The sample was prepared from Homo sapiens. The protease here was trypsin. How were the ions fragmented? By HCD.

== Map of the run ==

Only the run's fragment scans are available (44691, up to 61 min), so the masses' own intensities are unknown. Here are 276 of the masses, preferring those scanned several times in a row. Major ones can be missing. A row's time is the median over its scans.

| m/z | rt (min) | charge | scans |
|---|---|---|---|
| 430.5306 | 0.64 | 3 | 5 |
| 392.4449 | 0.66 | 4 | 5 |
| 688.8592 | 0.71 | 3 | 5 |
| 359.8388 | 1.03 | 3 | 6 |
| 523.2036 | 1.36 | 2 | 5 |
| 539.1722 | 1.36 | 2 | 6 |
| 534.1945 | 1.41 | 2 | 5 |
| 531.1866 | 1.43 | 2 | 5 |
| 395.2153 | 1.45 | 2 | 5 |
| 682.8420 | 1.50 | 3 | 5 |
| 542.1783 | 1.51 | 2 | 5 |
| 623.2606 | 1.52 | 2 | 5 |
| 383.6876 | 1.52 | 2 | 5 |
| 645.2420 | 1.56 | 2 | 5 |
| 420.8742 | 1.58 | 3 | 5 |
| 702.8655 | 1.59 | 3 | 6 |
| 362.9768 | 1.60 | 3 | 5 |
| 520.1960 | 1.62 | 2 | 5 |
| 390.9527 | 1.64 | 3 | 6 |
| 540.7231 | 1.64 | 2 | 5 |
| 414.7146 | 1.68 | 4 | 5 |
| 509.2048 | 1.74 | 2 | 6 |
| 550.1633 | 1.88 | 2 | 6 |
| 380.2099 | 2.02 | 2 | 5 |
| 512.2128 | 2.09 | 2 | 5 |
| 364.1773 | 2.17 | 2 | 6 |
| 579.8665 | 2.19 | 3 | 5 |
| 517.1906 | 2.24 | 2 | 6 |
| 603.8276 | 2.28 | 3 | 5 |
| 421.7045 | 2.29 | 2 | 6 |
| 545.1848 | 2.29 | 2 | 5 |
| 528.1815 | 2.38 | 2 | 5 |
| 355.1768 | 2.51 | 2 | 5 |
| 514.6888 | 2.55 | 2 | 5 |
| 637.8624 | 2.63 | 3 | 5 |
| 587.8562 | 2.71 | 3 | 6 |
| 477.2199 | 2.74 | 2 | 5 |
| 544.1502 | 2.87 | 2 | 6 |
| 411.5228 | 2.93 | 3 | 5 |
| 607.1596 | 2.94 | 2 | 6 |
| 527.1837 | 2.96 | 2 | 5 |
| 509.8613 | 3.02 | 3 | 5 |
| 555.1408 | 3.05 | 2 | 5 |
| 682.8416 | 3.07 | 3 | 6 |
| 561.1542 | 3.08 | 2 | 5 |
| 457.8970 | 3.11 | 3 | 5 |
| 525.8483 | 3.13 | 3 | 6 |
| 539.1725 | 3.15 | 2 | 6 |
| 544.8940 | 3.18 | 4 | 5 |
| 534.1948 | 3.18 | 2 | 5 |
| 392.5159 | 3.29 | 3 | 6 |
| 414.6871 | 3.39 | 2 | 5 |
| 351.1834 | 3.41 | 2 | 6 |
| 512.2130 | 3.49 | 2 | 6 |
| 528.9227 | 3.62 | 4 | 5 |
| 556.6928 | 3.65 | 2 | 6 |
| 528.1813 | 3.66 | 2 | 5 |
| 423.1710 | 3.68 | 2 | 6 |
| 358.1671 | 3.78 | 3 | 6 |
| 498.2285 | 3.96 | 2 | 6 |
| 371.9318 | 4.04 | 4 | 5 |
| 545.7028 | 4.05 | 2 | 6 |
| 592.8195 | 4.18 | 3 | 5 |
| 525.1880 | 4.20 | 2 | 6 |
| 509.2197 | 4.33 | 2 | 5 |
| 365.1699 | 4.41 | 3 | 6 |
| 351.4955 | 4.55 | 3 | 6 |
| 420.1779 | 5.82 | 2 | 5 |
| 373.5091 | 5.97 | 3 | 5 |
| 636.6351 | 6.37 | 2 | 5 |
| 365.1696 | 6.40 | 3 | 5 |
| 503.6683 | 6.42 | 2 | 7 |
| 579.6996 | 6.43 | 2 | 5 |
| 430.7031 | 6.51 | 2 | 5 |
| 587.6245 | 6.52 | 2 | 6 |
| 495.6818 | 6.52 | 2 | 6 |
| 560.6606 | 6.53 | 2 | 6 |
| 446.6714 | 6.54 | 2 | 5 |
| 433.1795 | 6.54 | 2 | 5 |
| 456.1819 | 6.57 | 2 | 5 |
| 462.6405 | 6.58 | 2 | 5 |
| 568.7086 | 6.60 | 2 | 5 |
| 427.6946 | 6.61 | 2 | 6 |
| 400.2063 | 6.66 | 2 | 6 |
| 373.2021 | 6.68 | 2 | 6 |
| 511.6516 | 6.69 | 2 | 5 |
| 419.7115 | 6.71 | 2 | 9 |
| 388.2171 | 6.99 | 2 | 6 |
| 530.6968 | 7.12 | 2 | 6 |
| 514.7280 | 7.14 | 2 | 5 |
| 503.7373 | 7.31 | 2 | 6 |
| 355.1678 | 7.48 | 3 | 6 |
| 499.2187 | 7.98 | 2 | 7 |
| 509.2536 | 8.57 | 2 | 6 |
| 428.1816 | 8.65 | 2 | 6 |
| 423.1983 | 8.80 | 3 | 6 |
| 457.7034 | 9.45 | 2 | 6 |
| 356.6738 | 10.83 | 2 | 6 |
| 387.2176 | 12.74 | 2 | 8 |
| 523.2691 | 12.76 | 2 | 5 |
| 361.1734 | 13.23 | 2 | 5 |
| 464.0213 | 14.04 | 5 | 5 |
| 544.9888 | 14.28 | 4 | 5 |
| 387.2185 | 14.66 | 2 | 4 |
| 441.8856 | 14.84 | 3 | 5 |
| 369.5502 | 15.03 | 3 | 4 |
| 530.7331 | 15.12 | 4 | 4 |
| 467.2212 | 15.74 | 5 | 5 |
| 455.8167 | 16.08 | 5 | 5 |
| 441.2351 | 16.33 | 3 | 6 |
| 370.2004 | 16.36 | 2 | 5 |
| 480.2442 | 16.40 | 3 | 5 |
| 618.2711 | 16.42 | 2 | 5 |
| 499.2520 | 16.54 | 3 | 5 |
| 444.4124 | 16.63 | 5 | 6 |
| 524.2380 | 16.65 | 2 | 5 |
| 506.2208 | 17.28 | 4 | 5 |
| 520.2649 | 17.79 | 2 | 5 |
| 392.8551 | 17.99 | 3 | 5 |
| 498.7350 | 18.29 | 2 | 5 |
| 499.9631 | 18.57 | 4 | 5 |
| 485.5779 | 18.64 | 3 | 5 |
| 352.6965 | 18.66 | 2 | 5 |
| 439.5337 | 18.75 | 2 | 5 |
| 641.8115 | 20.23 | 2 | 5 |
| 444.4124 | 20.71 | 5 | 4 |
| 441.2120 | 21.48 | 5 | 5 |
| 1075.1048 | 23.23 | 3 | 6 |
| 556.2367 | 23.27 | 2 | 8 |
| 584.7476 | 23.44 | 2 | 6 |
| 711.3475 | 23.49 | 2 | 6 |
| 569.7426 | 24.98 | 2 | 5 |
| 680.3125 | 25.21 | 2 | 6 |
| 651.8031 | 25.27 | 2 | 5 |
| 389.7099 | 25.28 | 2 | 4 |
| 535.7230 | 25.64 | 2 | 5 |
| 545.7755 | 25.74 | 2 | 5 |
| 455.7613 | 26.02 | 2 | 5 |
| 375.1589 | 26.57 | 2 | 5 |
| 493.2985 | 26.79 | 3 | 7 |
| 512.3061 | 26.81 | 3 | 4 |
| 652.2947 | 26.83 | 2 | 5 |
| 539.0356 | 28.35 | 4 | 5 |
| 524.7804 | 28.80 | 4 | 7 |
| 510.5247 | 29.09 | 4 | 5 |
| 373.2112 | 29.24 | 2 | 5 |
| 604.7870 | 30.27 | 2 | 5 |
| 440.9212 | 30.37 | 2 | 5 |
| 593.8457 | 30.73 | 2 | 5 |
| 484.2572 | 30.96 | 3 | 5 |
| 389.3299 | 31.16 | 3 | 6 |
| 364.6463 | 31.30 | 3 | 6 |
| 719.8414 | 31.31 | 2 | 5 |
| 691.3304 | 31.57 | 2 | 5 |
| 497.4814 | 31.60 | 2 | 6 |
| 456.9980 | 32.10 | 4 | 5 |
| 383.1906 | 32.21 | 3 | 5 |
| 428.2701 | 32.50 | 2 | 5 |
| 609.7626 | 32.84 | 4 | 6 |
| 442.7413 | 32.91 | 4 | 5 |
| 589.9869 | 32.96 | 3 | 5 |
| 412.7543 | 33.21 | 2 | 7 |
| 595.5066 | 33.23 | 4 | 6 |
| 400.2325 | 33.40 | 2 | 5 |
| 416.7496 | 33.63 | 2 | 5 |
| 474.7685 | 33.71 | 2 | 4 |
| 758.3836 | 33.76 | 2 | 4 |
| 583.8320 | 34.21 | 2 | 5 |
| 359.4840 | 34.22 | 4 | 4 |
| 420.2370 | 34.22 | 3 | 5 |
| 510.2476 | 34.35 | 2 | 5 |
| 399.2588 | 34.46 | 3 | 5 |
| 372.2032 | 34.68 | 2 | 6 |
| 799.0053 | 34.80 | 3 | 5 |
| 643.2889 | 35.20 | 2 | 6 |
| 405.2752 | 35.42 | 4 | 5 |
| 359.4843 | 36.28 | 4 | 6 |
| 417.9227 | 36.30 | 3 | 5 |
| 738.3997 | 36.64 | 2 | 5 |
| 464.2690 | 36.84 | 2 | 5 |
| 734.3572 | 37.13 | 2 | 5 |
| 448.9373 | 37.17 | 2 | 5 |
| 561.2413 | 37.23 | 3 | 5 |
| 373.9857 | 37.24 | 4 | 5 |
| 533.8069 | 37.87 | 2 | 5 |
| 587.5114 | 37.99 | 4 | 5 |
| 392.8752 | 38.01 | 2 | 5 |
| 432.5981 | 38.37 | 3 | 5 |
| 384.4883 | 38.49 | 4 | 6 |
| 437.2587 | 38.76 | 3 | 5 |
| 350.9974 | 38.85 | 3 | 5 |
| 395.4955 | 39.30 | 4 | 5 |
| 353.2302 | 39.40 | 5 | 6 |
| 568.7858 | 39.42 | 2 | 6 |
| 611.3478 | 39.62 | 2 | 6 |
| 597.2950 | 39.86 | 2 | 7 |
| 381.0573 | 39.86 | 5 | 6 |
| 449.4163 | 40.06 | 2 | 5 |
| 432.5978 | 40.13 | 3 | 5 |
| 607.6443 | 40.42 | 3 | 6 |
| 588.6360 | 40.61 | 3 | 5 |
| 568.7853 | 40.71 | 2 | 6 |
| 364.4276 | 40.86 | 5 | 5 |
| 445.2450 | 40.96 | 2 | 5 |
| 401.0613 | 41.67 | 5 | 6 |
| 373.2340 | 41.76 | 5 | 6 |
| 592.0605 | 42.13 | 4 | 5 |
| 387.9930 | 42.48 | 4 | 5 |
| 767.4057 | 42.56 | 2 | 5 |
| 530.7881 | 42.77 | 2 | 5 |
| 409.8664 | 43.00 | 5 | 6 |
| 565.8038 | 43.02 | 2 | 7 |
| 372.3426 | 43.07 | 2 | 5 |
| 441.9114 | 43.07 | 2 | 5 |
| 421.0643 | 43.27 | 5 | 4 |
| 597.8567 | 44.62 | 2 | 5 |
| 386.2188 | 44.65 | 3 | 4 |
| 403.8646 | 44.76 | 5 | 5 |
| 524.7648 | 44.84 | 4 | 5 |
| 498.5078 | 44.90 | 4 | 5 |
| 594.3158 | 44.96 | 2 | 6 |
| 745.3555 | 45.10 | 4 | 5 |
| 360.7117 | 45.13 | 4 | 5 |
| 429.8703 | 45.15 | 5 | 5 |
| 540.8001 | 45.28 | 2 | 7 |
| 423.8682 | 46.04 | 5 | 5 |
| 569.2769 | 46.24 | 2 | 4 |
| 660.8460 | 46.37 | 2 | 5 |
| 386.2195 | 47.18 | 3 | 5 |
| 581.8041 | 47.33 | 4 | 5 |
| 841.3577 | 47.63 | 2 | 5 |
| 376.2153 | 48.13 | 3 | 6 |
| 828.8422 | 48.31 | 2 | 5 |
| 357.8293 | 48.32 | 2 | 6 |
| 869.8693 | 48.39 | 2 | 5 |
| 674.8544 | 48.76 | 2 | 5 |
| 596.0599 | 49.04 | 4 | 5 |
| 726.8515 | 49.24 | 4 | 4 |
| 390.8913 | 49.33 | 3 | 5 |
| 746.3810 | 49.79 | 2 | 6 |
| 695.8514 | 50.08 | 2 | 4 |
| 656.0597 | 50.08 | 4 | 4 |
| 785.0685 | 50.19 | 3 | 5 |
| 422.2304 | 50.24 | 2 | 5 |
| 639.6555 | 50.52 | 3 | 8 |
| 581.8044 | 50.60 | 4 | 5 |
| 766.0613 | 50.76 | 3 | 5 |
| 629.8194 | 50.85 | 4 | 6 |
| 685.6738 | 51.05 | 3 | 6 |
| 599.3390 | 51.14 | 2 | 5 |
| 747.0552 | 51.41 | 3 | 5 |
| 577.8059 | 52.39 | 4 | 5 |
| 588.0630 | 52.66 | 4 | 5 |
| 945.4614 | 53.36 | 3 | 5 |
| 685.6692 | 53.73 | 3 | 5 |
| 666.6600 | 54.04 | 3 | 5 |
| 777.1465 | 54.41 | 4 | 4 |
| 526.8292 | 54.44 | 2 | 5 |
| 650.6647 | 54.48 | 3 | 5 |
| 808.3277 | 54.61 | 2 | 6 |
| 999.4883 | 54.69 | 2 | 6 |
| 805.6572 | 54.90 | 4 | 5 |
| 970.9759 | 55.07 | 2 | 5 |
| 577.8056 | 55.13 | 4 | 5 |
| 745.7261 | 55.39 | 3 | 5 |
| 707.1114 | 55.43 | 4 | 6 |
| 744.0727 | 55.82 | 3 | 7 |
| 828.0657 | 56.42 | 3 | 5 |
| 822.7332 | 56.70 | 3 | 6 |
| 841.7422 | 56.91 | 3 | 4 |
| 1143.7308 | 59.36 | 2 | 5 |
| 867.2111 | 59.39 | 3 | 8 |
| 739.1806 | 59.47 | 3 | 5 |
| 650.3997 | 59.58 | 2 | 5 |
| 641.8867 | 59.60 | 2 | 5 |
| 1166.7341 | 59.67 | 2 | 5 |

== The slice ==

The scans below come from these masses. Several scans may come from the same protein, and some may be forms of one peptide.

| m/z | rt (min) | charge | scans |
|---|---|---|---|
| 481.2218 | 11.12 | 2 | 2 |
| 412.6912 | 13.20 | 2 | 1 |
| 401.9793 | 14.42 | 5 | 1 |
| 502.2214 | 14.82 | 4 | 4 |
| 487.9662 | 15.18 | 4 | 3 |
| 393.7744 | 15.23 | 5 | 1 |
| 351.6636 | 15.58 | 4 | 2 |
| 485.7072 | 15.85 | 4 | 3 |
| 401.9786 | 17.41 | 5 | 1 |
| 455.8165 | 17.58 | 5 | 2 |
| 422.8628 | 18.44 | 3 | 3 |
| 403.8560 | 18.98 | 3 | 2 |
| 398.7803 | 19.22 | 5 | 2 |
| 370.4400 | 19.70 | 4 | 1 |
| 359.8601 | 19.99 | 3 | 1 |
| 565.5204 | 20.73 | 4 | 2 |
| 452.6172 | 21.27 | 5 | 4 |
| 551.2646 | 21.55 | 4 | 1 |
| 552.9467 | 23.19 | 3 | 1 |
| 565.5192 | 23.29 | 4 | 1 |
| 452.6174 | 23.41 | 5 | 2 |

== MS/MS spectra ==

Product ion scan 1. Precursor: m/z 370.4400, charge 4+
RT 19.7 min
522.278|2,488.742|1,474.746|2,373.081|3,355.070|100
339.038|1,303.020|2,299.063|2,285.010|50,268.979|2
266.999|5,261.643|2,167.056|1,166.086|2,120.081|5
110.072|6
First choice: LRHDVM[+15.9949]AHVHTF
Estimated probability: 0.55
Source protein: Adenylosuccinate lyase (ADSL, P30566), if the peptide is right
Peaks accounted for: [(166.086, "y1 +F"), (522.278, "b4"), (261.643, "b4 2+"), (488.742, "b8 2+"), (110.072, "imm. H"), (120.081, "imm. F")]

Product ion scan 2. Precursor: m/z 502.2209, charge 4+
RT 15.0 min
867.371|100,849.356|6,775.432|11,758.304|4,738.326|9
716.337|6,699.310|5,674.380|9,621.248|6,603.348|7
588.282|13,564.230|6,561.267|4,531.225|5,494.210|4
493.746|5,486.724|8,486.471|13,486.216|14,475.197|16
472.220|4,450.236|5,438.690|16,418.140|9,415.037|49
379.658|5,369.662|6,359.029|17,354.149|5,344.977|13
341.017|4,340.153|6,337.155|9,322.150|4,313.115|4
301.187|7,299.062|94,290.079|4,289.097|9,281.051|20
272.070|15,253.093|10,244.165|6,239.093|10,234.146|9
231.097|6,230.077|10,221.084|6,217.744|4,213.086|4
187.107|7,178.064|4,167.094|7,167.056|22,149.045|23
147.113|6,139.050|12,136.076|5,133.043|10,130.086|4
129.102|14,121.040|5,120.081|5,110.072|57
First choice: HDVM[+15.9949]AHVH[+57.0215]TFGHC[+57.0215]C[+57.0215]PK
Estimated probability: 0.15
Also possible: HDVM[+15.9949]AHVHTFGH[+57.0215]C[+57.0215]C[+57.0215]PK (confidence 0.15)
Source protein: Adenylosuccinate lyase (ADSL, P30566), if the peptide is right
Peaks accounted for, taking the likeliest candidate: [(147.113, "y1 +K"), (244.165, "y2 +P"), (564.230, "y4 +C[+57.0215]C[+57.0215]"), (758.304, "y6 +GH"), (379.658, "y6 2+"), (253.093, "b2 +HD"), (354.149, "b6 2+"), (129.102, "y1-H2O"), (130.086, "y1-NH3"), (110.072, "imm. H"), (120.081, "imm. F"), (133.043, "imm. C(cam)")]

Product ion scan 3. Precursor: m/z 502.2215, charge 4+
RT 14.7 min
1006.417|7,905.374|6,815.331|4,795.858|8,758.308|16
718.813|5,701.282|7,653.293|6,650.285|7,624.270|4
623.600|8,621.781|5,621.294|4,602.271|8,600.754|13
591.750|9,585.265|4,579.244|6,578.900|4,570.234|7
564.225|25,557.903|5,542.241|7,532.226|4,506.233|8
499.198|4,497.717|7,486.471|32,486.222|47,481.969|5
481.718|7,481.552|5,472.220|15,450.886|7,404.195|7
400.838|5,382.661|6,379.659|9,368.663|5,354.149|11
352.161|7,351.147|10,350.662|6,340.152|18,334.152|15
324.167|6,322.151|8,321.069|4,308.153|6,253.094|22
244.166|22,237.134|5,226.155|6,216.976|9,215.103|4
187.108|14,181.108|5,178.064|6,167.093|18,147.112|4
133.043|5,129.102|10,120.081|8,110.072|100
First choice: none found

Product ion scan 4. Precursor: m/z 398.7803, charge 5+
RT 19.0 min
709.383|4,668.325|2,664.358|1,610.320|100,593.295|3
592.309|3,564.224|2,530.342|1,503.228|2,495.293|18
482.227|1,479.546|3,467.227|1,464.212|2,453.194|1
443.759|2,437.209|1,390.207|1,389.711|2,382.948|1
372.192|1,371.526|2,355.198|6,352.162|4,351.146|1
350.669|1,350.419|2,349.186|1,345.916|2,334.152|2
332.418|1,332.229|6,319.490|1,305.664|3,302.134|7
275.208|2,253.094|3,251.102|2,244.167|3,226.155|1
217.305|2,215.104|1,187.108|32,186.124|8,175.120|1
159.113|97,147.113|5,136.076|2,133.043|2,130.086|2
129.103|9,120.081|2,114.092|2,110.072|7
First choice: HDVMAHVH[+57.0215]TFGHC[+57.0215]C[+57.0215]PK
Estimated probability: 0.15
Also possible: HDVMAH[+57.0215]VHTFGHC[+57.0215]C[+57.0215]PK (confidence 0.15)
Source protein: Adenylosuccinate lyase (ADSL, P30566), if the peptide is right
Peaks accounted for, taking the likeliest candidate: [(147.113, "y1 +K"), (244.167, "y2 +P"), (564.224, "y4 +C[+57.0215]C[+57.0215]"), (351.146, "y5 2+ +H"), (453.194, "y7 2+ +FG"), (479.546, "y11 3+"), (503.228, "y12 3+ +A"), (253.094, "b2 +HD"), (352.162, "b3 +V"), (129.103, "y1-H2O"), (130.086, "y1-NH3"), (226.155, "y2-H2O"), (334.152, "b3-H2O"), (110.072, "imm. H"), (120.081, "imm. F"), (133.043, "imm. C(cam)")]

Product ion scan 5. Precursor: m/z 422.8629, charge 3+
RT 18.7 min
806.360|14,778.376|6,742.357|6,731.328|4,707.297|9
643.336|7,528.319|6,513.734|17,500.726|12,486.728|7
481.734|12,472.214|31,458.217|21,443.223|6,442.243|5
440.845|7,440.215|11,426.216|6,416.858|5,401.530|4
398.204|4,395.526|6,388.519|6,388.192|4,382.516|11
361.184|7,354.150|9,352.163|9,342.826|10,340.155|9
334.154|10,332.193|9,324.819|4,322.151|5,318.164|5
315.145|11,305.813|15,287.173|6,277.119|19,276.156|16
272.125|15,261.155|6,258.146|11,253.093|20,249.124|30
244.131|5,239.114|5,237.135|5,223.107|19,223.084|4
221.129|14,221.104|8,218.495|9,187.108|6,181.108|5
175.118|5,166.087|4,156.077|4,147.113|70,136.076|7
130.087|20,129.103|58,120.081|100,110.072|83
First choice: HDVM[+15.9949]AHVHTFG
Estimated probability: 0.95
Source protein: Adenylosuccinate lyase (ADSL, P30566)
Peaks accounted for: [(223.107, "y2 +FG"), (458.217, "y8 2+"), (253.093, "b2 +HD"), (352.163, "b3 +V"), (707.297, "b6 +M[+15.9949]AH"), (354.150, "b6 2+"), (806.360, "b7 +V"), (472.214, "b8 2+ +H"), (334.154, "b3-H2O"), (513.734, "b9-H2O 2+"), (401.530, "precursor-CH4SO 3+"), (416.858, "precursor-H2O 3+"), (110.072, "imm. H"), (120.081, "imm. F")]

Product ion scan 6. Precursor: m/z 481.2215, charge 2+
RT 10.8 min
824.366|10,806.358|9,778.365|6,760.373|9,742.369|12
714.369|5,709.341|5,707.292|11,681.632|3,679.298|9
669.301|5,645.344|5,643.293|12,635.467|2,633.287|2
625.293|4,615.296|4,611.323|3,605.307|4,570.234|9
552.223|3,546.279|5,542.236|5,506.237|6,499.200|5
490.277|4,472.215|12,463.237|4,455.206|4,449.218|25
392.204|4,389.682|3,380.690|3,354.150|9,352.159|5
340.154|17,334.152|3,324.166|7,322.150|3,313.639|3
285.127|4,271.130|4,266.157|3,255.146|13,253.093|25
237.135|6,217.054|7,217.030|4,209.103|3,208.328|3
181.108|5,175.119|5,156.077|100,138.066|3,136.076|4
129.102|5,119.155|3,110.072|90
Relative to scan 5, this peptide measures about 305.14 Da lighter. Shared peaks include that scan's b2, b3, b6, b6 2+ and b7.
First choice: HDVM[+15.9949]AHVH
Estimated probability: 0.99
Source protein: Adenylosuccinate lyase (ADSL, P30566)
Peaks accounted for: [(156.077, "y1 +H"), (255.146, "y2 +V"), (392.204, "y3 +H"), (463.237, "y4 +A"), (709.341, "y6 +VM[+15.9949]"), (824.366, "y7 +D"), (253.093, "b2 +HD"), (352.159, "b3 +V"), (499.200, "b4 +M[+15.9949]"), (570.234, "b5 +A"), (707.292, "b6 +H"), (354.150, "b6 2+"), (806.358, "b7 +V"), (138.066, "y1-H2O"), (237.135, "y2-H2O"), (546.279, "y5-CH4SO"), (645.344, "y6-CH4SO"), (760.373, "y7-CH4SO"), (334.152, "b3-H2O"), (506.237, "b5-CH4SO"), (552.223, "b5-H2O"), (643.293, "b6-CH4SO"), (324.166, "a3"), (542.236, "a5"), (679.298, "a6"), (778.365, "a7"), (449.218, "precursor-CH4SO 2+"), (472.215, "precursor-H2O 2+"), (181.108, "int. AH-CO"), (209.103, "int. AH"), (455.206, "int. VM[+15.9949]AH"), (110.072, "imm. H")]

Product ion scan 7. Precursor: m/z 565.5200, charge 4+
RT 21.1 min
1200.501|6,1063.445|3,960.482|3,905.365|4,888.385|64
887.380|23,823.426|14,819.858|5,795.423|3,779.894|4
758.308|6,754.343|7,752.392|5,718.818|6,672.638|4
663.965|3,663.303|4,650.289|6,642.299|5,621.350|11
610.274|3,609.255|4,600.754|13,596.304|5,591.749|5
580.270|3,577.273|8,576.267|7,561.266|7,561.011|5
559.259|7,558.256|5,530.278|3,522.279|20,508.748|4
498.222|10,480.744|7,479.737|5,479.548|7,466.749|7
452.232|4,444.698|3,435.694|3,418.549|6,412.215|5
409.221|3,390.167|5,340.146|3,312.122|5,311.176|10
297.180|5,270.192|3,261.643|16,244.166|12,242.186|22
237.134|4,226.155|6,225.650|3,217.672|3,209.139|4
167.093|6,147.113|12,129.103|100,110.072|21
First choice: LRHDVMAHVH[+57.0215]TFGHC[+57.0215]C[+57.0215]PK
Estimated probability: 0.35
Also possible: LRHDVMAHVHTFGH[+57.0215]C[+57.0215]C[+57.0215]PK (confidence 0.25)
Source protein: Adenylosuccinate lyase (ADSL, P30566), if the peptide is right
Peaks accounted for, taking the likeliest candidate: [(147.113, "y1 +K"), (244.166, "y2 +P"), (758.308, "y6"), (905.365, "y7 +F"), (1200.501, "y9 +H[+57.0215]T"), (600.754, "y9 2+"), (650.289, "y10 2+ +V"), (718.818, "y11 2+ +H"), (479.548, "y11 3+"), (754.343, "y12 2+ +A"), (819.858, "y13 2+ +M"), (663.965, "y16 3+ +HDV"), (498.222, "y16 4+"), (270.192, "b2 +LR"), (522.279, "b4 +HD"), (261.643, "b4 2+"), (621.350, "b5 +V"), (311.176, "b5 2+"), (752.392, "b6 +M"), (823.426, "b7 +A"), (412.215, "b7 2+"), (960.482, "b8 +H"), (480.744, "b8 2+"), (530.278, "b9 2+ +V"), (418.549, "b10 3+ +H[+57.0215]"), (452.232, "b11 3+ +T"), (779.894, "b13 2+ +FG"), (672.638, "b16 3+ +HC[+57.0215]C[+57.0215]"), (129.103, "y1-H2O"), (226.155, "y2-H2O"), (591.749, "y9-H2O 2+"), (561.011, "precursor-H2O 4+"), (561.266, "precursor-NH3 4+"), (209.139, "int. HV-CO"), (237.134, "int. HV"), (340.146, "int. MAH"), (110.072, "imm. H")]

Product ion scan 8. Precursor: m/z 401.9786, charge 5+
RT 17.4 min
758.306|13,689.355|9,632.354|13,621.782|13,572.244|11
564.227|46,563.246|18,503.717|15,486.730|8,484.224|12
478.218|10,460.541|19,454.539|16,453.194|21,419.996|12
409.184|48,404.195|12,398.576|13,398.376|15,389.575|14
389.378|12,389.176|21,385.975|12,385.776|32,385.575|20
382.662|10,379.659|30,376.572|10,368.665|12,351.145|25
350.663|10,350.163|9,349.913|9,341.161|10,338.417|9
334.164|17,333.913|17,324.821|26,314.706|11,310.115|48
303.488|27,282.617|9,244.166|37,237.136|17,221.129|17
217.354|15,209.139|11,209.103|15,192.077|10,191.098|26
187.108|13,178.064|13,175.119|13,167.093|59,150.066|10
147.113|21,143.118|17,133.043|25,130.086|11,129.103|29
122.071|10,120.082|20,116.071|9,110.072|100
First choice: [+57.0215]-HDVM[+15.9949]AHVHTFGHC[+57.0215]C[+57.0215]PK
Estimated probability: 0.45
Also possible: H[+57.0215]DVM[+15.9949]AHVHTFGHC[+57.0215]C[+57.0215]PK (confidence 0.20); HD[+57.0215]VM[+15.9949]AHVHTFGHC[+57.0215]C[+57.0215]PK (confidence 0.10)
Source protein: Adenylosuccinate lyase (ADSL, P30566), if the peptide is right
Peaks accounted for, taking the likeliest candidate: [(147.113, "y1 +K"), (244.166, "y2 +P"), (404.195, "y3 +C[+57.0215]"), (564.227, "y4 +C[+57.0215]"), (282.617, "y4 2+"), (351.145, "y5 2+ +H"), (758.306, "y6 +G"), (379.659, "y6 2+"), (453.194, "y7 2+ +F"), (503.717, "y8 2+ +T"), (572.244, "y9 2+ +H"), (621.782, "y10 2+ +V"), (460.541, "y11 3+ +H"), (484.224, "y12 3+ +A"), (310.115, "b2 +[+57.0215]-HD"), (409.184, "b3 +V"), (382.662, "b6 2+ +M[+15.9949]AH"), (129.103, "y1-H2O"), (130.086, "y1-NH3"), (563.246, "y9-H2O 2+"), (167.093, "a1"), (389.176, "precursor-CH4SO 5+"), (398.376, "precursor-H2O 5+"), (398.576, "precursor-NH3 5+"), (209.103, "int. AH"), (209.139, "int. HV-CO"), (237.136, "int. HV"), (110.072, "imm. H"), (120.082, "imm. F"), (133.043, "imm. C(cam)"), (389.378, "precursor-CH4SO 5+ isotope"), (389.575, "precursor-CH4SO 5+ 2nd isotope")]

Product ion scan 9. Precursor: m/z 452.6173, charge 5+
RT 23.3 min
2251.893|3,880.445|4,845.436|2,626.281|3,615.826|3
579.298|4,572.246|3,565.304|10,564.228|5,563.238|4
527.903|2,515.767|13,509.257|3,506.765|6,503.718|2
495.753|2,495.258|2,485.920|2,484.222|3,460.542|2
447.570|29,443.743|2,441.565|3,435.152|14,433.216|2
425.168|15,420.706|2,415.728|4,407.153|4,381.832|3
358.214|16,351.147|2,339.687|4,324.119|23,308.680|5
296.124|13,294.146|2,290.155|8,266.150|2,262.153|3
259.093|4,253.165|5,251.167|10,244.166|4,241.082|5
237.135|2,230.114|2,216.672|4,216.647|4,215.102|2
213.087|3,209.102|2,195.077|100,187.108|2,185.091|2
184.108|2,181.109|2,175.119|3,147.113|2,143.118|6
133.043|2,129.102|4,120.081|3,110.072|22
First choice: LRH[+57.0215]DVMAHVHTFGHC[+57.0215]C[+57.0215]PK
Estimated probability: 0.50
Also possible: LRHD[+57.0215]VMAHVHTFGHC[+57.0215]C[+57.0215]PK (confidence 0.20)
Source protein: Adenylosuccinate lyase (ADSL, P30566), if the peptide is right
Peaks accounted for, taking the likeliest candidate: [(147.113, "y1 +K"), (244.166, "y2 +P"), (564.228, "y4 +C[+57.0215]C[+57.0215]"), (351.147, "y5 2+ +H"), (503.718, "y8 2+ +TFG"), (572.246, "y9 2+ +H"), (381.832, "y9 3+"), (460.542, "y11 3+ +HV"), (484.222, "y12 3+ +A"), (527.903, "y13 3+ +M"), (579.298, "b4"), (290.155, "b4 2+"), (339.687, "b5 2+ +V"), (880.445, "b7 +MA"), (509.257, "b8 2+ +H"), (129.102, "y1-H2O"), (563.238, "y9-H2O 2+"), (253.165, "b2-NH3"), (110.072, "imm. H"), (120.081, "imm. F"), (133.043, "imm. C(cam)")]

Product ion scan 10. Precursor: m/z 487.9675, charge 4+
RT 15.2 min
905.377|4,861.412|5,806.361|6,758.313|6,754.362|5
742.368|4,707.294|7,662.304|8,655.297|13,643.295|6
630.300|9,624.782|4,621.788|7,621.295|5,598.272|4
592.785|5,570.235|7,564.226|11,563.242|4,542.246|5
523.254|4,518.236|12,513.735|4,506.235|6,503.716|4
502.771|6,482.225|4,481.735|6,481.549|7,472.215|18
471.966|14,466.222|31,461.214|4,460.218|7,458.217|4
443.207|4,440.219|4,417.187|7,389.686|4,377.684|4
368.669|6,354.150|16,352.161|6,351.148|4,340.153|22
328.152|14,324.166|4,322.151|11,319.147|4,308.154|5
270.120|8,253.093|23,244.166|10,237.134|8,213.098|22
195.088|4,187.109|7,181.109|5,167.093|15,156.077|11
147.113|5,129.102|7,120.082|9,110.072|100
Against scan 5, this peptide measures about 682.27 Da heavier. The peaks in common include scan 5's b2, b3, b6, b6 2+, b7 and b8 2+. Moved by the same mass: that scan's y2 to 905.377 (y7 here).
First choice: HDVM[+15.9949]AHVHTFGHC[+57.0215]C[+57.0215]PK
Estimated probability: 0.99
Source protein: Adenylosuccinate lyase (ADSL, P30566)
Peaks accounted for: [(147.113, "y1 +K"), (244.166, "y2 +P"), (564.226, "y4 +C[+57.0215]C[+57.0215]"), (351.148, "y5 2+ +H"), (758.313, "y6 +G"), (905.377, "y7 +F"), (503.716, "y8 2+ +T"), (253.093, "b2 +HD"), (352.161, "b3 +V"), (570.235, "b5 +M[+15.9949]A"), (707.294, "b6 +H"), (354.150, "b6 2+"), (806.361, "b7 +V"), (472.215, "b8 2+ +H"), (624.782, "b11 2+ +TFG"), (129.102, "y1-H2O"), (563.242, "y9-H2O 2+"), (506.235, "b5-CH4SO"), (643.295, "b6-CH4SO"), (742.368, "b7-CH4SO"), (513.735, "b9-H2O 2+"), (324.166, "a3"), (471.966, "precursor-CH4SO 4+"), (167.093, "int. GH-CO"), (195.088, "int. GH"), (237.134, "int. HV"), (443.207, "int. HTFG"), (110.072, "imm. H"), (120.082, "imm. F")]

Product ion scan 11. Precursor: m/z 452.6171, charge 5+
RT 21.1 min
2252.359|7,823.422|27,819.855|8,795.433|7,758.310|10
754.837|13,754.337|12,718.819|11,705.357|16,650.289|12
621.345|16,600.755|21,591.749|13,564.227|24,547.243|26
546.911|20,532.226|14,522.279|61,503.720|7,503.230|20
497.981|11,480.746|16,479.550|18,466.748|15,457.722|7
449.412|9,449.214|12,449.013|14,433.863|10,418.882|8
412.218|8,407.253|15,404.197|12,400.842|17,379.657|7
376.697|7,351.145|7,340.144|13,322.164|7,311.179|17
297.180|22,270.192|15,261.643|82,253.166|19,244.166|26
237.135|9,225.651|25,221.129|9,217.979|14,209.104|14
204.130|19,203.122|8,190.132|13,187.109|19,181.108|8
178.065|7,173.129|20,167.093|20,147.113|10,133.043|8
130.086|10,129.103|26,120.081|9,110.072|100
Relative to scan 10, this peptide measures about 310.21 Da heavier. Shared peaks include that scan's y1, y2, y4, y5 2+, y6 and y8 2+.
First choice: LRHDVMAHVH[+57.0215]TFGHC[+57.0215]C[+57.0215]PK
Estimated probability: 0.65
Also possible: LRHDVMAHVHTFGH[+57.0215]C[+57.0215]C[+57.0215]PK (confidence 0.05)
Source protein: Adenylosuccinate lyase (ADSL, P30566), if the peptide is right
Peaks accounted for, taking the likeliest candidate: [(147.113, "y1 +K"), (244.166, "y2 +P"), (404.197, "y3 +C[+57.0215]"), (564.227, "y4 +C[+57.0215]"), (351.145, "y5 2+ +H"), (758.310, "y6 +G"), (379.657, "y6 2+"), (503.720, "y8 2+ +TF"), (600.755, "y9 2+ +H[+57.0215]"), (400.842, "y9 3+"), (650.289, "y10 2+ +V"), (433.863, "y10 3+"), (718.819, "y11 2+ +H"), (479.550, "y11 3+"), (754.337, "y12 2+ +A"), (503.230, "y12 3+"), (819.855, "y13 2+ +M"), (546.911, "y13 3+"), (270.192, "b2 +LR"), (407.253, "b3 +H"), (204.130, "b3 2+"), (522.279, "b4 +D"), (261.643, "b4 2+"), (621.345, "b5 +V"), (311.179, "b5 2+"), (376.697, "b6 2+ +M"), (823.422, "b7 +A"), (412.218, "b7 2+"), (480.746, "b8 2+ +H"), (129.103, "y1-H2O"), (130.086, "y1-NH3"), (591.749, "y9-H2O 2+"), (253.166, "b2-NH3"), (795.433, "a7"), (449.013, "precursor-H2O 5+"), (449.214, "precursor-NH3 5+"), (181.108, "int. AH-CO"), (209.104, "int. AH"), (237.135, "int. HV"), (340.144, "int. MAH"), (110.072, "imm. H"), (120.081, "imm. F"), (133.043, "imm. C(cam)"), (449.412, "precursor-NH3 5+ isotope"), (547.243, "y13 3+ isotope"), (754.837, "y12 2+ isotope")]

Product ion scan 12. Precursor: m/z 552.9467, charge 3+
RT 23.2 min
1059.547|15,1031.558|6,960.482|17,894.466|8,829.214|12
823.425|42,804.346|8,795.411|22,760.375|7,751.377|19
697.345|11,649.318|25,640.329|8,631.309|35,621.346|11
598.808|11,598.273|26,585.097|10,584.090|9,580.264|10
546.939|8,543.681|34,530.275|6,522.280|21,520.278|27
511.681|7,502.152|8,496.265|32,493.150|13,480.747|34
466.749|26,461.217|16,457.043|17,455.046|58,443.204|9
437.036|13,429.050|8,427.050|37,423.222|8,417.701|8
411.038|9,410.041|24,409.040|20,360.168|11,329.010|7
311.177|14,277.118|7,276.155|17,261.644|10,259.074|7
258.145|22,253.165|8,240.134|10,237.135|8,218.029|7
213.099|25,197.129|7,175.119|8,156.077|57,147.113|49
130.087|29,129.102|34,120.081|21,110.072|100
First choice: LRHDVMAHVHTFGH
Estimated probability: 0.99
Source protein: Adenylosuccinate lyase (ADSL, P30566)
Peaks accounted for: [(156.077, "y1 +H"), (213.099, "y2 +G"), (360.168, "y3 +F"), (461.217, "y4 +T"), (598.273, "y5 +H"), (697.345, "y6 +V"), (417.701, "y7 2+ +H"), (522.280, "b4"), (261.644, "b4 2+"), (621.346, "b5 +V"), (311.177, "b5 2+"), (823.425, "b7 +MA"), (960.482, "b8 +H"), (480.747, "b8 2+"), (1059.547, "b9 +V"), (530.275, "b9 2+"), (598.808, "b10 2+ +H"), (751.377, "b13 2+ +TFG"), (443.204, "y4-H2O"), (580.264, "y5-H2O"), (253.165, "b2-NH3"), (640.329, "b11-H2O 2+"), (1031.558, "a9"), (546.939, "precursor-H2O 3+"), (237.135, "int. HV"), (110.072, "imm. H"), (120.081, "imm. F")]

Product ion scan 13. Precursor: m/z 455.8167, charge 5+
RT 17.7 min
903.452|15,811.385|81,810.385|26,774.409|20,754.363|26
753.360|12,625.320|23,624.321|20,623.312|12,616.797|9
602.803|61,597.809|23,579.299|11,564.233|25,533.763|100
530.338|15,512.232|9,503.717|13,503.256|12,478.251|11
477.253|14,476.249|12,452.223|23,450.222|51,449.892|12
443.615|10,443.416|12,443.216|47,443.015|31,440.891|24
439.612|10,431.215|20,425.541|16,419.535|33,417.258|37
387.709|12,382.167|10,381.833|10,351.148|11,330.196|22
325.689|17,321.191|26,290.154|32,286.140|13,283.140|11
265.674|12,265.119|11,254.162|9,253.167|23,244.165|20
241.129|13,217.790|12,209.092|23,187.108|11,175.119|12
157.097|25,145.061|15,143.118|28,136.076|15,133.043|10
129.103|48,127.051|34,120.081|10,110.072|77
First choice: LRH[+57.0215]DVM[+15.9949]AHVHTFGHC[+57.0215]C[+57.0215]PK
Estimated probability: 0.20
Also possible: LRHD[+57.0215]VM[+15.9949]AHVHTFGHC[+57.0215]C[+57.0215]PK (confidence 0.10)
Source protein: Adenylosuccinate lyase (ADSL, P30566), if the peptide is right
Peaks accounted for, taking the likeliest candidate: [(244.165, "y2 +PK"), (564.233, "y4 +C[+57.0215]C[+57.0215]"), (351.148, "y5 2+ +H"), (503.717, "y8 2+ +TFG"), (381.833, "y9 3+ +H"), (579.299, "b4"), (290.154, "b4 2+"), (129.103, "y1-H2O"), (253.167, "b2-NH3"), (443.015, "precursor-CH4SO 5+"), (110.072, "imm. H"), (120.081, "imm. F"), (133.043, "imm. C(cam)"), (382.167, "y9 3+ isotope"), (443.216, "precursor-CH4SO 5+ isotope"), (443.416, "precursor-CH4SO 5+ 2nd isotope"), (443.615, "precursor-CH4SO 5+ 3rd isotope")]

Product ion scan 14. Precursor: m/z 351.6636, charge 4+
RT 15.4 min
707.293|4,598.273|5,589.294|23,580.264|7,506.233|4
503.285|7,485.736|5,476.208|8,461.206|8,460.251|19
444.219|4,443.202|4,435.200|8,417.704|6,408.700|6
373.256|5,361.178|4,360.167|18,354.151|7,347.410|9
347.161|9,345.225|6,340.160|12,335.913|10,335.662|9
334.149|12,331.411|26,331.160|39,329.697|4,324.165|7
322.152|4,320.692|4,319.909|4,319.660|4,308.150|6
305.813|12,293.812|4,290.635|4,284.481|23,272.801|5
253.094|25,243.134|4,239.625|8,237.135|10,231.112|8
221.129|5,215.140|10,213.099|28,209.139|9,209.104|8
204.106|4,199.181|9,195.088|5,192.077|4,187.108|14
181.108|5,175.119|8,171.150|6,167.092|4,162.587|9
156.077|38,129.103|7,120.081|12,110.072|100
Relative to scan 5, the neutral mass is about 137.06 Da heavier. Recurring here: that scan's b2, b6 and b6 2+. Shifted by that mass: scan 5's y2 to 360.167 (y3 here).
First choice: HDVM[+15.9949]AHVHTFGH
Estimated probability: 0.98
Source protein: Adenylosuccinate lyase (ADSL, P30566)
Peaks accounted for: [(156.077, "y1 +H"), (213.099, "y2 +G"), (360.167, "y3 +F"), (231.112, "y4 2+ +T"), (598.273, "y5 +H"), (417.704, "y7 2+ +HV"), (253.094, "b2 +HD"), (707.293, "b6"), (354.151, "b6 2+"), (195.088, "y2-H2O"), (443.202, "y4-H2O"), (580.264, "y5-H2O"), (290.635, "y5-H2O 2+"), (408.700, "y7-H2O 2+"), (444.219, "y8-H2O 2+"), (334.149, "b3-H2O"), (435.200, "b4-CH4SO"), (506.233, "b5-CH4SO"), (324.165, "a3"), (335.662, "precursor-CH4SO 4+"), (347.161, "precursor-H2O 4+"), (181.108, "int. AH-CO"), (209.104, "int. AH"), (209.139, "int. HV-CO"), (237.135, "int. HV"), (110.072, "imm. H"), (120.081, "imm. F"), (335.913, "precursor-CH4SO 4+ isotope"), (347.410, "precursor-H2O 4+ isotope")]

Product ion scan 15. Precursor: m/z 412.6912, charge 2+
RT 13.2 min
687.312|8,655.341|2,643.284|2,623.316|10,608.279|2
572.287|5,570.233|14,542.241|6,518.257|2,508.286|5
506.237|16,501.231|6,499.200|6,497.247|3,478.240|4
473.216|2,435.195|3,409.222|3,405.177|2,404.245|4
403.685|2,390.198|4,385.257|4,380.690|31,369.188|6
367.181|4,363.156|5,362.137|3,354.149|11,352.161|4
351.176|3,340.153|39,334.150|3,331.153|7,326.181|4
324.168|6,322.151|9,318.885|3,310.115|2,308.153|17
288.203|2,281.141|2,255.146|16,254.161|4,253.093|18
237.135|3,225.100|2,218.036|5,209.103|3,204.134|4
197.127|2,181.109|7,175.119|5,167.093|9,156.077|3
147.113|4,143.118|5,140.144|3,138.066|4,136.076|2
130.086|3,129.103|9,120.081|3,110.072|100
Against scan 6, the neutral mass is about 137.06 Da lighter. The peaks in common include that scan's b2, b3, b4, b5 and b6 2+. Moved by the same mass: that scan's y3 to 255.146 (y2 here), y4 to 326.181 (y3 here), y6 to 572.287 (y5 here), y7 to 687.312 (y6 here).
First choice: HDVM[+15.9949]AHV
Estimated probability: 0.99
Source protein: Adenylosuccinate lyase (ADSL, P30566)
Peaks accounted for: [(255.146, "y2 +HV"), (326.181, "y3 +A"), (473.216, "y4 +M[+15.9949]"), (572.287, "y5 +V"), (687.312, "y6 +D"), (253.093, "b2 +HD"), (352.161, "b3 +V"), (499.200, "b4 +M[+15.9949]"), (570.233, "b5 +A"), (354.149, "b6 2+ +H"), (237.135, "y2-H2O"), (409.222, "y4-CH4SO"), (508.286, "y5-CH4SO"), (623.316, "y6-CH4SO"), (334.150, "b3-H2O"), (435.195, "b4-CH4SO"), (506.237, "b5-CH4SO"), (225.100, "a2"), (324.168, "a3"), (542.241, "a5"), (380.690, "precursor-CH4SO 2+"), (403.685, "precursor-H2O 2+"), (181.109, "int. AH-CO"), (209.103, "int. AH"), (362.137, "int. DVM[+15.9949]"), (110.072, "imm. H")]

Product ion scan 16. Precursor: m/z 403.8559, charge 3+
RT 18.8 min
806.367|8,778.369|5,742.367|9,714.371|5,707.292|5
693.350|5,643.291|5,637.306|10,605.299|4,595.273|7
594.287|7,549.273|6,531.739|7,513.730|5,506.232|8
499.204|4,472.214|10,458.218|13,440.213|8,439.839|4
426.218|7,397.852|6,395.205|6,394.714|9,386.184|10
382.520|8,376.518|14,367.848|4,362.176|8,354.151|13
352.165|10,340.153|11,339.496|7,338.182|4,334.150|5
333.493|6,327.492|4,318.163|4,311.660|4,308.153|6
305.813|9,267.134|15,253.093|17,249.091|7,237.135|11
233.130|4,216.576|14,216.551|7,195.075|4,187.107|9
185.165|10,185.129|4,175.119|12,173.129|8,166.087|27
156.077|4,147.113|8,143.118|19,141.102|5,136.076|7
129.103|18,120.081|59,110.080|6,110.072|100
Compared with scan 5, this peptide measures about 57.02 Da lighter. Shared peaks include scan 5's b2, b3, b6, b6 2+, b7 and b8 2+. Shifted by that mass: scan 5's y2 to 166.087 (y1 here).
First choice: HDVM[+15.9949]AHVHTF
Estimated probability: 0.98
Source protein: Adenylosuccinate lyase (ADSL, P30566)
Peaks accounted for: [(166.087, "y1 +F"), (267.134, "y2 +T"), (253.093, "b2 +HD"), (352.165, "b3 +V"), (499.204, "b4 +M[+15.9949]"), (707.292, "b6 +AH"), (354.151, "b6 2+"), (806.367, "b7 +V"), (472.214, "b8 2+ +H"), (386.184, "y3-H2O"), (311.660, "y5-H2O 2+"), (693.350, "y6-H2O"), (334.150, "b3-H2O"), (742.367, "b7-CH4SO"), (513.730, "b9-H2O 2+"), (778.369, "a7"), (382.520, "precursor-CH4SO 3+"), (397.852, "precursor-H2O 3+"), (237.135, "int. HV"), (338.182, "int. VHT"), (110.072, "imm. H"), (120.081, "imm. F")]

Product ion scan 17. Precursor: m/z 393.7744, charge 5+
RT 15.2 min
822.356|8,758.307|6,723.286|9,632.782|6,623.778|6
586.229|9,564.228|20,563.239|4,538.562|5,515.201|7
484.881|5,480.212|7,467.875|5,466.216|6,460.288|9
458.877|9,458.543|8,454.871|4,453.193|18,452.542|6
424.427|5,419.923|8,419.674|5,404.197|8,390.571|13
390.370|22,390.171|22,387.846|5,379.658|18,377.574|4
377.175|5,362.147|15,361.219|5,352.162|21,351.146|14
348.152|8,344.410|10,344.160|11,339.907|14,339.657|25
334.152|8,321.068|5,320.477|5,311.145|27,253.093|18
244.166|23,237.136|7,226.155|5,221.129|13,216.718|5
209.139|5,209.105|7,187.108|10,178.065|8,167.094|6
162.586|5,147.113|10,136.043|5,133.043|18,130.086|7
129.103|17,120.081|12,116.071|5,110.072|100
Relative to scan 10, this peptide measures about 15.99 Da heavier. Shared peaks include scan 10's b2, b3, y1, y2, y4, y5 2+ and y6. Moved by the same mass, divided by the ion's charge: scan 10's b5 to 586.229, b6 to 723.286, b6 2+ to 362.147, b7 to 822.356, b8 2+ to 480.212.
First choice: HDVM[+31.9898]AHVHTFGHC[+57.0215]C[+57.0215]PK
Estimated probability: 0.90
Source protein: Adenylosuccinate lyase (ADSL, P30566)
Peaks accounted for: [(147.113, "y1 +K"), (244.166, "y2 +P"), (404.197, "y3 +C[+57.0215]"), (564.228, "y4 +C[+57.0215]"), (351.146, "y5 2+ +H"), (758.307, "y6 +G"), (379.658, "y6 2+"), (453.193, "y7 2+ +F"), (538.562, "y13 3+"), (253.093, "b2 +HD"), (352.162, "b3 +V"), (586.229, "b5 +M[+31.9898]A"), (723.286, "b6 +H"), (362.147, "b6 2+"), (822.356, "b7 +V"), (480.212, "b8 2+ +H"), (320.477, "b8 3+"), (632.782, "b11 2+ +TFG"), (467.875, "b12 3+ +H"), (129.103, "y1-H2O"), (130.086, "y1-NH3"), (226.155, "y2-H2O"), (563.239, "y9-H2O 2+"), (334.152, "b3-H2O"), (623.778, "b11-H2O 2+"), (390.171, "precursor-H2O 5+"), (390.370, "precursor-NH3 5+"), (209.105, "int. AH"), (209.139, "int. HV-CO"), (237.136, "int. HV"), (321.068, "int. C[+57.0215]C[+57.0215]"), (110.072, "imm. H"), (120.081, "imm. F"), (133.043, "imm. C(cam)"), (390.571, "precursor-NH3 5+ isotope")]

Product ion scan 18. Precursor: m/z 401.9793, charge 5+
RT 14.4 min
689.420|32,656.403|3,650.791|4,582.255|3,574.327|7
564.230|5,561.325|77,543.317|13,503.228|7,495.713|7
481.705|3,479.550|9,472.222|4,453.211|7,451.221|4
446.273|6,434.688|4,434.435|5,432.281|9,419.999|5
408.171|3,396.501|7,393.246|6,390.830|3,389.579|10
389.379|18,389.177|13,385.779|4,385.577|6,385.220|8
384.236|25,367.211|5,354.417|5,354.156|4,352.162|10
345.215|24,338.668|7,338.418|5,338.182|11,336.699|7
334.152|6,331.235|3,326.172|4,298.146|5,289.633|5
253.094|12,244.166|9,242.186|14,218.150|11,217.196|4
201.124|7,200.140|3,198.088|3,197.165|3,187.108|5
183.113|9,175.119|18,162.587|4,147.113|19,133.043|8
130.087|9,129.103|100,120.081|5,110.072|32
Relative to scan 10, the neutral mass is about 57.02 Da heavier. Recurring here: scan 10's b2, b3, b6 2+, b8 2+, y1, y2 and y4.
First choice: HDVM[+15.9949]AHVHTFGH[+57.0215]C[+57.0215]C[+57.0215]PK
Estimated probability: 0.65
Source protein: Adenylosuccinate lyase (ADSL, P30566), if the peptide is right
Peaks accounted for: [(147.113, "y1 +K"), (244.166, "y2 +P"), (564.230, "y4 +C[+57.0215]C[+57.0215]"), (408.171, "y6 2+ +GH[+57.0215]"), (481.705, "y7 2+ +F"), (479.550, "y11 3+"), (503.228, "y12 3+ +A"), (253.094, "b2 +HD"), (352.162, "b3 +V"), (354.156, "b6 2+ +M[+15.9949]AH"), (472.222, "b8 2+ +VH"), (129.103, "y1-H2O"), (130.087, "y1-NH3"), (334.152, "b3-H2O"), (389.177, "precursor-CH4SO 5+"), (110.072, "imm. H"), (120.081, "imm. F"), (133.043, "imm. C(cam)"), (389.379, "precursor-CH4SO 5+ isotope"), (389.579, "precursor-CH4SO 5+ 2nd isotope")]

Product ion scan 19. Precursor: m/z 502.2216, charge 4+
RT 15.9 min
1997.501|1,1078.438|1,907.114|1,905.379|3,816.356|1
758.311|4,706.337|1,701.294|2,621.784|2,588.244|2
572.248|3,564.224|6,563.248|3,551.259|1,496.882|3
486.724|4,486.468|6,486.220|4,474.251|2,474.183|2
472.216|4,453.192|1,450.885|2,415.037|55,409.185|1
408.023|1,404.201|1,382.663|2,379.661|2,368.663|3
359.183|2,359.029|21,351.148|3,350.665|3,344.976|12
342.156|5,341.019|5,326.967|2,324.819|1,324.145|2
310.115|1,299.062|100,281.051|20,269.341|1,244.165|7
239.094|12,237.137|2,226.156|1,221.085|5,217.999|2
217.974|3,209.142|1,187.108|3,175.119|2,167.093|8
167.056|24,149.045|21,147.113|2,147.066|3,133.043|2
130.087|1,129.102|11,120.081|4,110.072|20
First choice: [+57.0215]-HDVM[+15.9949]AHVHTFGHC[+57.0215]C[+57.0215]PK
Estimated probability: 0.35
Also possible: H[+57.0215]DVM[+15.9949]AHVHTFGHC[+57.0215]C[+57.0215]PK (confidence 0.25); HD[+57.0215]VM[+15.9949]AHVHTFGHC[+57.0215]C[+57.0215]PK (confidence 0.10)
Source protein: Adenylosuccinate lyase (ADSL, P30566), if the peptide is right
Peaks accounted for, taking the likeliest candidate: [(147.113, "y1 +K"), (244.165, "y2 +P"), (404.201, "y3 +C[+57.0215]"), (564.224, "y4 +C[+57.0215]"), (701.294, "y5 +H"), (351.148, "y5 2+"), (758.311, "y6 +G"), (379.661, "y6 2+"), (905.379, "y7 +F"), (453.192, "y7 2+"), (572.248, "y9 2+ +HT"), (621.784, "y10 2+ +V"), (310.115, "b2 +[+57.0215]-HD"), (409.185, "b3 +V"), (382.663, "b6 2+ +M[+15.9949]AH"), (551.259, "b9 2+ +VHT"), (588.244, "b14 3+"), (129.102, "y1-H2O"), (130.087, "y1-NH3"), (226.156, "y2-H2O"), (563.248, "y9-H2O 2+"), (167.093, "a1"), (486.220, "precursor-CH4SO 4+"), (110.072, "imm. H"), (120.081, "imm. F"), (133.043, "imm. C(cam)"), (486.468, "precursor-CH4SO 4+ isotope"), (486.724, "precursor-CH4SO 4+ 2nd isotope")]

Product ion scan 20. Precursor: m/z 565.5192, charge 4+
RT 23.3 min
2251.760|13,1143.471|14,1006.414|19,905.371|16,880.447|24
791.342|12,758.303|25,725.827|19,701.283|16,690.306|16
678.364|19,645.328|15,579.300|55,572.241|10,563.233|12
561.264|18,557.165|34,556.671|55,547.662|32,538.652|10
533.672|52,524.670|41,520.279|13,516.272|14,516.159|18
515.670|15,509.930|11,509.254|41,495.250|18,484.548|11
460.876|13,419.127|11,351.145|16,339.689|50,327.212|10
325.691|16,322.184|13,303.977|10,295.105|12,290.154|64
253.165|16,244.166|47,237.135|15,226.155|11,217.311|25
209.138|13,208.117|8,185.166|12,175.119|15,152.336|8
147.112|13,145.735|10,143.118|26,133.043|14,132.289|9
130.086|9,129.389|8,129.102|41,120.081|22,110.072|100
First choice: LRH[+57.0215]DVMAHVHTFGHC[+57.0215]C[+57.0215]PK
Estimated probability: 0.30
Also possible: [+57.0215]-LRHDVMAHVHTFGHC[+57.0215]C[+57.0215]PK (confidence 0.30); LRHD[+57.0215]VMAHVHTFGHC[+57.0215]C[+57.0215]PK (confidence 0.10)
Source protein: Adenylosuccinate lyase (ADSL, P30566), if the peptide is right
Peaks accounted for, taking the likeliest candidate: [(147.112, "y1 +K"), (244.166, "y2 +P"), (701.283, "y5 +HC[+57.0215]C[+57.0215]"), (351.145, "y5 2+"), (758.303, "y6 +G"), (905.371, "y7 +F"), (1006.414, "y8 +T"), (1143.471, "y9 +H"), (572.241, "y9 2+"), (690.306, "y11 2+ +HV"), (725.827, "y12 2+ +A"), (791.342, "y13 2+ +M"), (579.300, "b4"), (290.154, "b4 2+"), (678.364, "b5 +V"), (339.689, "b5 2+"), (880.447, "b7 +MA"), (509.254, "b8 2+ +H"), (129.102, "y1-H2O"), (130.086, "y1-NH3"), (226.155, "y2-H2O"), (563.233, "y9-H2O 2+"), (253.165, "b2-NH3"), (561.264, "precursor-NH3 4+"), (209.138, "int. HV-CO"), (237.135, "int. HV"), (110.072, "imm. H"), (120.081, "imm. F"), (133.043, "imm. C(cam)")]

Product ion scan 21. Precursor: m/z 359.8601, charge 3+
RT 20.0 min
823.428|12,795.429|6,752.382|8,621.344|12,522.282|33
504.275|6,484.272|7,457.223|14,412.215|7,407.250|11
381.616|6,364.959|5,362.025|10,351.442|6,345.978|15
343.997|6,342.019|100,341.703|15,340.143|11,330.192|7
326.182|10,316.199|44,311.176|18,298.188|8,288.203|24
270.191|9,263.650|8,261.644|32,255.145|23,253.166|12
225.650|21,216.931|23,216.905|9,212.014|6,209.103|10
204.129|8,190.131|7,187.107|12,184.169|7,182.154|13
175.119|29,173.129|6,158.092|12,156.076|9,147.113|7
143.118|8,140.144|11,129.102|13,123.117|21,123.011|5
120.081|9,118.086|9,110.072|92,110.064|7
Compared with scan 12, this peptide measures about 579.26 Da lighter. Recurring here: that scan's b4, b4 2+, b5, b5 2+ and b7. Moved by the same mass: scan 12's y6 to 118.086 (y1 here).
First choice: LRHDVMAHV
Estimated probability: 0.99
Source protein: Adenylosuccinate lyase (ADSL, P30566)
Peaks accounted for: [(118.086, "y1 +V"), (255.145, "y2 +H"), (326.182, "y3 +A"), (457.223, "y4 +M"), (270.191, "b2 +LR"), (407.250, "b3 +H"), (204.129, "b3 2+"), (522.282, "b4 +D"), (261.644, "b4 2+"), (621.344, "b5 +V"), (311.176, "b5 2+"), (752.382, "b6 +M"), (823.428, "b7 +A"), (412.215, "b7 2+"), (253.166, "b2-NH3"), (504.275, "b4-H2O"), (795.429, "a7"), (340.143, "int. MAH"), (110.072, "imm. H")]

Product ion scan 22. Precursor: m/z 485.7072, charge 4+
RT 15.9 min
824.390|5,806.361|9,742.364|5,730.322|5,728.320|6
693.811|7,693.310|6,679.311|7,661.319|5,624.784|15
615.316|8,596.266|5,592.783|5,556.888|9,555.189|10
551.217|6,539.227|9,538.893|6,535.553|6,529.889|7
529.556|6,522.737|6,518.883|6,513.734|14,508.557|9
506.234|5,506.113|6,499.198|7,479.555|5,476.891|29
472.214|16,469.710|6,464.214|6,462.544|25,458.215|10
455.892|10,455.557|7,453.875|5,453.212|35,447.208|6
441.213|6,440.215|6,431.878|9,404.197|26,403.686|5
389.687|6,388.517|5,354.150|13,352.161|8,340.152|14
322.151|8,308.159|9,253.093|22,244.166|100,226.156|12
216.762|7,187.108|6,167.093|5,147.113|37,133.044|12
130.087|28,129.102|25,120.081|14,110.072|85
Compared with scan 10, this peptide measures about 9.04 Da lighter. Recurring here: that scan's b2, b3, b6 2+, b7, b8 2+, b11 2+, y1 and y2. Shifted by that mass: scan 10's y4 to 555.189.
First choice: HDVM[+15.9949]AHVHTFGHC[+47.9847]C[+57.0215]PK
Estimated probability: 0.80
Also possible: HDVMAH[+15.9949]VHTFGHC[+47.9847]C[+57.0215]PK (confidence 0.10)
Source protein: Adenylosuccinate lyase (ADSL, P30566)
Peaks accounted for, taking the likeliest candidate: [(147.113, "y1 +K"), (244.166, "y2 +P"), (404.197, "y3 +C[+57.0215]"), (555.189, "y4 +C[+47.9847]"), (253.093, "b2 +HD"), (352.161, "b3 +V"), (499.198, "b4 +M[+15.9949]"), (354.150, "b6 2+ +AH"), (806.361, "b7 +V"), (403.686, "b7 2+"), (472.214, "b8 2+ +H"), (522.737, "b9 2+ +T"), (596.266, "b10 2+ +F"), (624.784, "b11 2+ +G"), (693.310, "b12 2+ +H"), (462.544, "b12 3+"), (129.102, "y1-H2O"), (130.087, "y1-NH3"), (226.156, "y2-H2O"), (506.234, "b5-CH4SO"), (742.364, "b7-CH4SO"), (513.734, "b9-H2O 2+"), (469.710, "precursor-CH4SO 4+"), (506.113, "int. GHC[+47.9847]C[+57.0215]"), (110.072, "imm. H"), (120.081, "imm. F"), (133.044, "imm. C(cam)"), (693.811, "b12 2+ isotope")]

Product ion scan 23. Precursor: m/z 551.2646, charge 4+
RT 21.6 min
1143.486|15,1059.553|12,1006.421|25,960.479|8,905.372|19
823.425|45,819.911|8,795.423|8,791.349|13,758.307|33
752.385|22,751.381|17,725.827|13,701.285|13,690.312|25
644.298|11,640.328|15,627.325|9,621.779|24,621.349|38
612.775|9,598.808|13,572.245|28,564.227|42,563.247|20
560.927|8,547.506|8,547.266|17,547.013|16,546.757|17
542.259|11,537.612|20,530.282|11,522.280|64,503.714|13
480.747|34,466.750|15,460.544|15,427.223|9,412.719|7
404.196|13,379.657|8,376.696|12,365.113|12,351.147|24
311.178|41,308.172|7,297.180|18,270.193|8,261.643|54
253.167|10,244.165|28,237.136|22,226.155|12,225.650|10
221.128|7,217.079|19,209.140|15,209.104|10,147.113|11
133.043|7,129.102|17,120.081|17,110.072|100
Against scan 12, this peptide measures about 545.21 Da heavier. Shared peaks include that scan's b5 2+, b7, b8, b8 2+, b9, b9 2+, b10 2+ and b13 2+. Moved by the same mass: scan 12's y1 to 701.285 (y5 here), y2 to 758.307 (y6 here), y3 to 905.372 (y7 here), y4 to 1006.421 (y8 here), y5 to 1143.486 (y9 here).
First choice: LRHDVMAHVHTFGHC[+57.0215]C[+57.0215]PK
Estimated probability: 0.99
Source protein: Adenylosuccinate lyase (ADSL, P30566)
Peaks accounted for: [(147.113, "y1 +K"), (244.165, "y2 +P"), (404.196, "y3 +C[+57.0215]"), (564.227, "y4 +C[+57.0215]"), (701.285, "y5 +H"), (351.147, "y5 2+"), (758.307, "y6 +G"), (379.657, "y6 2+"), (905.372, "y7 +F"), (1006.421, "y8 +T"), (503.714, "y8 2+"), (1143.486, "y9 +H"), (572.245, "y9 2+"), (621.779, "y10 2+ +V"), (690.312, "y11 2+ +H"), (460.544, "y11 3+"), (725.827, "y12 2+ +A"), (791.349, "y13 2+ +M"), (560.927, "y14 3+ +V"), (270.193, "b2 +LR"), (522.280, "b4 +HD"), (261.643, "b4 2+"), (621.349, "b5 +V"), (311.178, "b5 2+"), (752.385, "b6 +M"), (376.696, "b6 2+"), (823.425, "b7 +A"), (960.479, "b8 +H"), (480.747, "b8 2+"), (1059.553, "b9 +V"), (530.282, "b9 2+"), (598.808, "b10 2+ +H"), (751.381, "b13 2+ +TFG"), (819.911, "b14 2+ +H"), (129.102, "y1-H2O"), (226.155, "y2-H2O"), (563.247, "y9-H2O 2+"), (612.775, "y10-H2O 2+"), (253.167, "b2-NH3"), (640.328, "b11-H2O 2+"), (546.757, "precursor-H2O 4+"), (547.013, "precursor-NH3 4+"), (209.104, "int. AH"), (209.140, "int. HV-CO"), (237.136, "int. HV"), (308.172, "int. AHV"), (110.072, "imm. H"), (120.081, "imm. F"), (133.043, "imm. C(cam)"), (547.266, "precursor-NH3 4+ isotope")]

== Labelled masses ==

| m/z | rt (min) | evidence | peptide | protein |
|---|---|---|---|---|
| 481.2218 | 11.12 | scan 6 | HDVM[+15.9949]AHVH | ADSL |
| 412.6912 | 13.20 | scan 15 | HDVM[+15.9949]AHV | ADSL |
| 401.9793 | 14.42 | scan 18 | HDVM[+15.9949]AHVHTFGH[+57.0215]C[+57.0215]C[+57.0215]PK (uncertain) | ADSL, if the peptide is right |
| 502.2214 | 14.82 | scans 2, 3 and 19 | [+57.0215]-HDVM[+15.9949]AHVHTFGHC[+57.0215]C[+57.0215]PK (only a guess) | ADSL, if the peptide is right |
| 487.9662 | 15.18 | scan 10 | HDVM[+15.9949]AHVHTFGHC[+57.0215]C[+57.0215]PK | ADSL |
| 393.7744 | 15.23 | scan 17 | HDVM[+31.9898]AHVHTFGHC[+57.0215]C[+57.0215]PK | ADSL |
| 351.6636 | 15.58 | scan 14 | HDVM[+15.9949]AHVHTFGH | ADSL |
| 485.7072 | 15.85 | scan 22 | HDVM[+15.9949]AHVHTFGHC[+47.9847]C[+57.0215]PK (site uncertain) | ADSL |
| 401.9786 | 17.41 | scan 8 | [+57.0215]-HDVM[+15.9949]AHVHTFGHC[+57.0215]C[+57.0215]PK (only a guess) | ADSL, if the peptide is right |
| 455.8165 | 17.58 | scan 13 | LRH[+57.0215]DVM[+15.9949]AHVHTFGHC[+57.0215]C[+57.0215]PK (only a guess) | ADSL, if the peptide is right |
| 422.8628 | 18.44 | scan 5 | HDVM[+15.9949]AHVHTFG | ADSL |
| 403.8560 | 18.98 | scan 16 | HDVM[+15.9949]AHVHTF | ADSL |
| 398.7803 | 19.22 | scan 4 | HDVMAHVH[+57.0215]TFGHC[+57.0215]C[+57.0215]PK (only a guess) | ADSL, if the peptide is right |
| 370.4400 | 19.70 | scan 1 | LRHDVM[+15.9949]AHVHTF (uncertain) | ADSL, if the peptide is right |
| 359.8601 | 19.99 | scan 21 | LRHDVMAHV | ADSL |
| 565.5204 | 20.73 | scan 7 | LRHDVMAHVH[+57.0215]TFGHC[+57.0215]C[+57.0215]PK (only a guess) | ADSL, if the peptide is right |
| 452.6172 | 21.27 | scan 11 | LRHDVMAHVH[+57.0215]TFGHC[+57.0215]C[+57.0215]PK (uncertain) | ADSL, if the peptide is right |
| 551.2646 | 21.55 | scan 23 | LRHDVMAHVHTFGHC[+57.0215]C[+57.0215]PK | ADSL |
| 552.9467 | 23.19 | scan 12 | LRHDVMAHVHTFGH | ADSL |
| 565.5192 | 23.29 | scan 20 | LRH[+57.0215]DVMAHVHTFGHC[+57.0215]C[+57.0215]PK (only a guess) | ADSL, if the peptide is right |
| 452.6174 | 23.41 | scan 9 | LRH[+57.0215]DVMAHVHTFGHC[+57.0215]C[+57.0215]PK (uncertain) | ADSL, if the peptide is right |

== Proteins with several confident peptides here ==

- Scans 5, 6, 10, 12, 14, 15, 16, 17, 21, 22 and 23: 9 peptides of Adenylosuccinate lyase (ADSL, P30566). These scans cover residues 84-101 of its 484 residues. Scans 1, 2, 4, 7, 8, 9, 11, 13, 18, 19 and 20 may belong here too.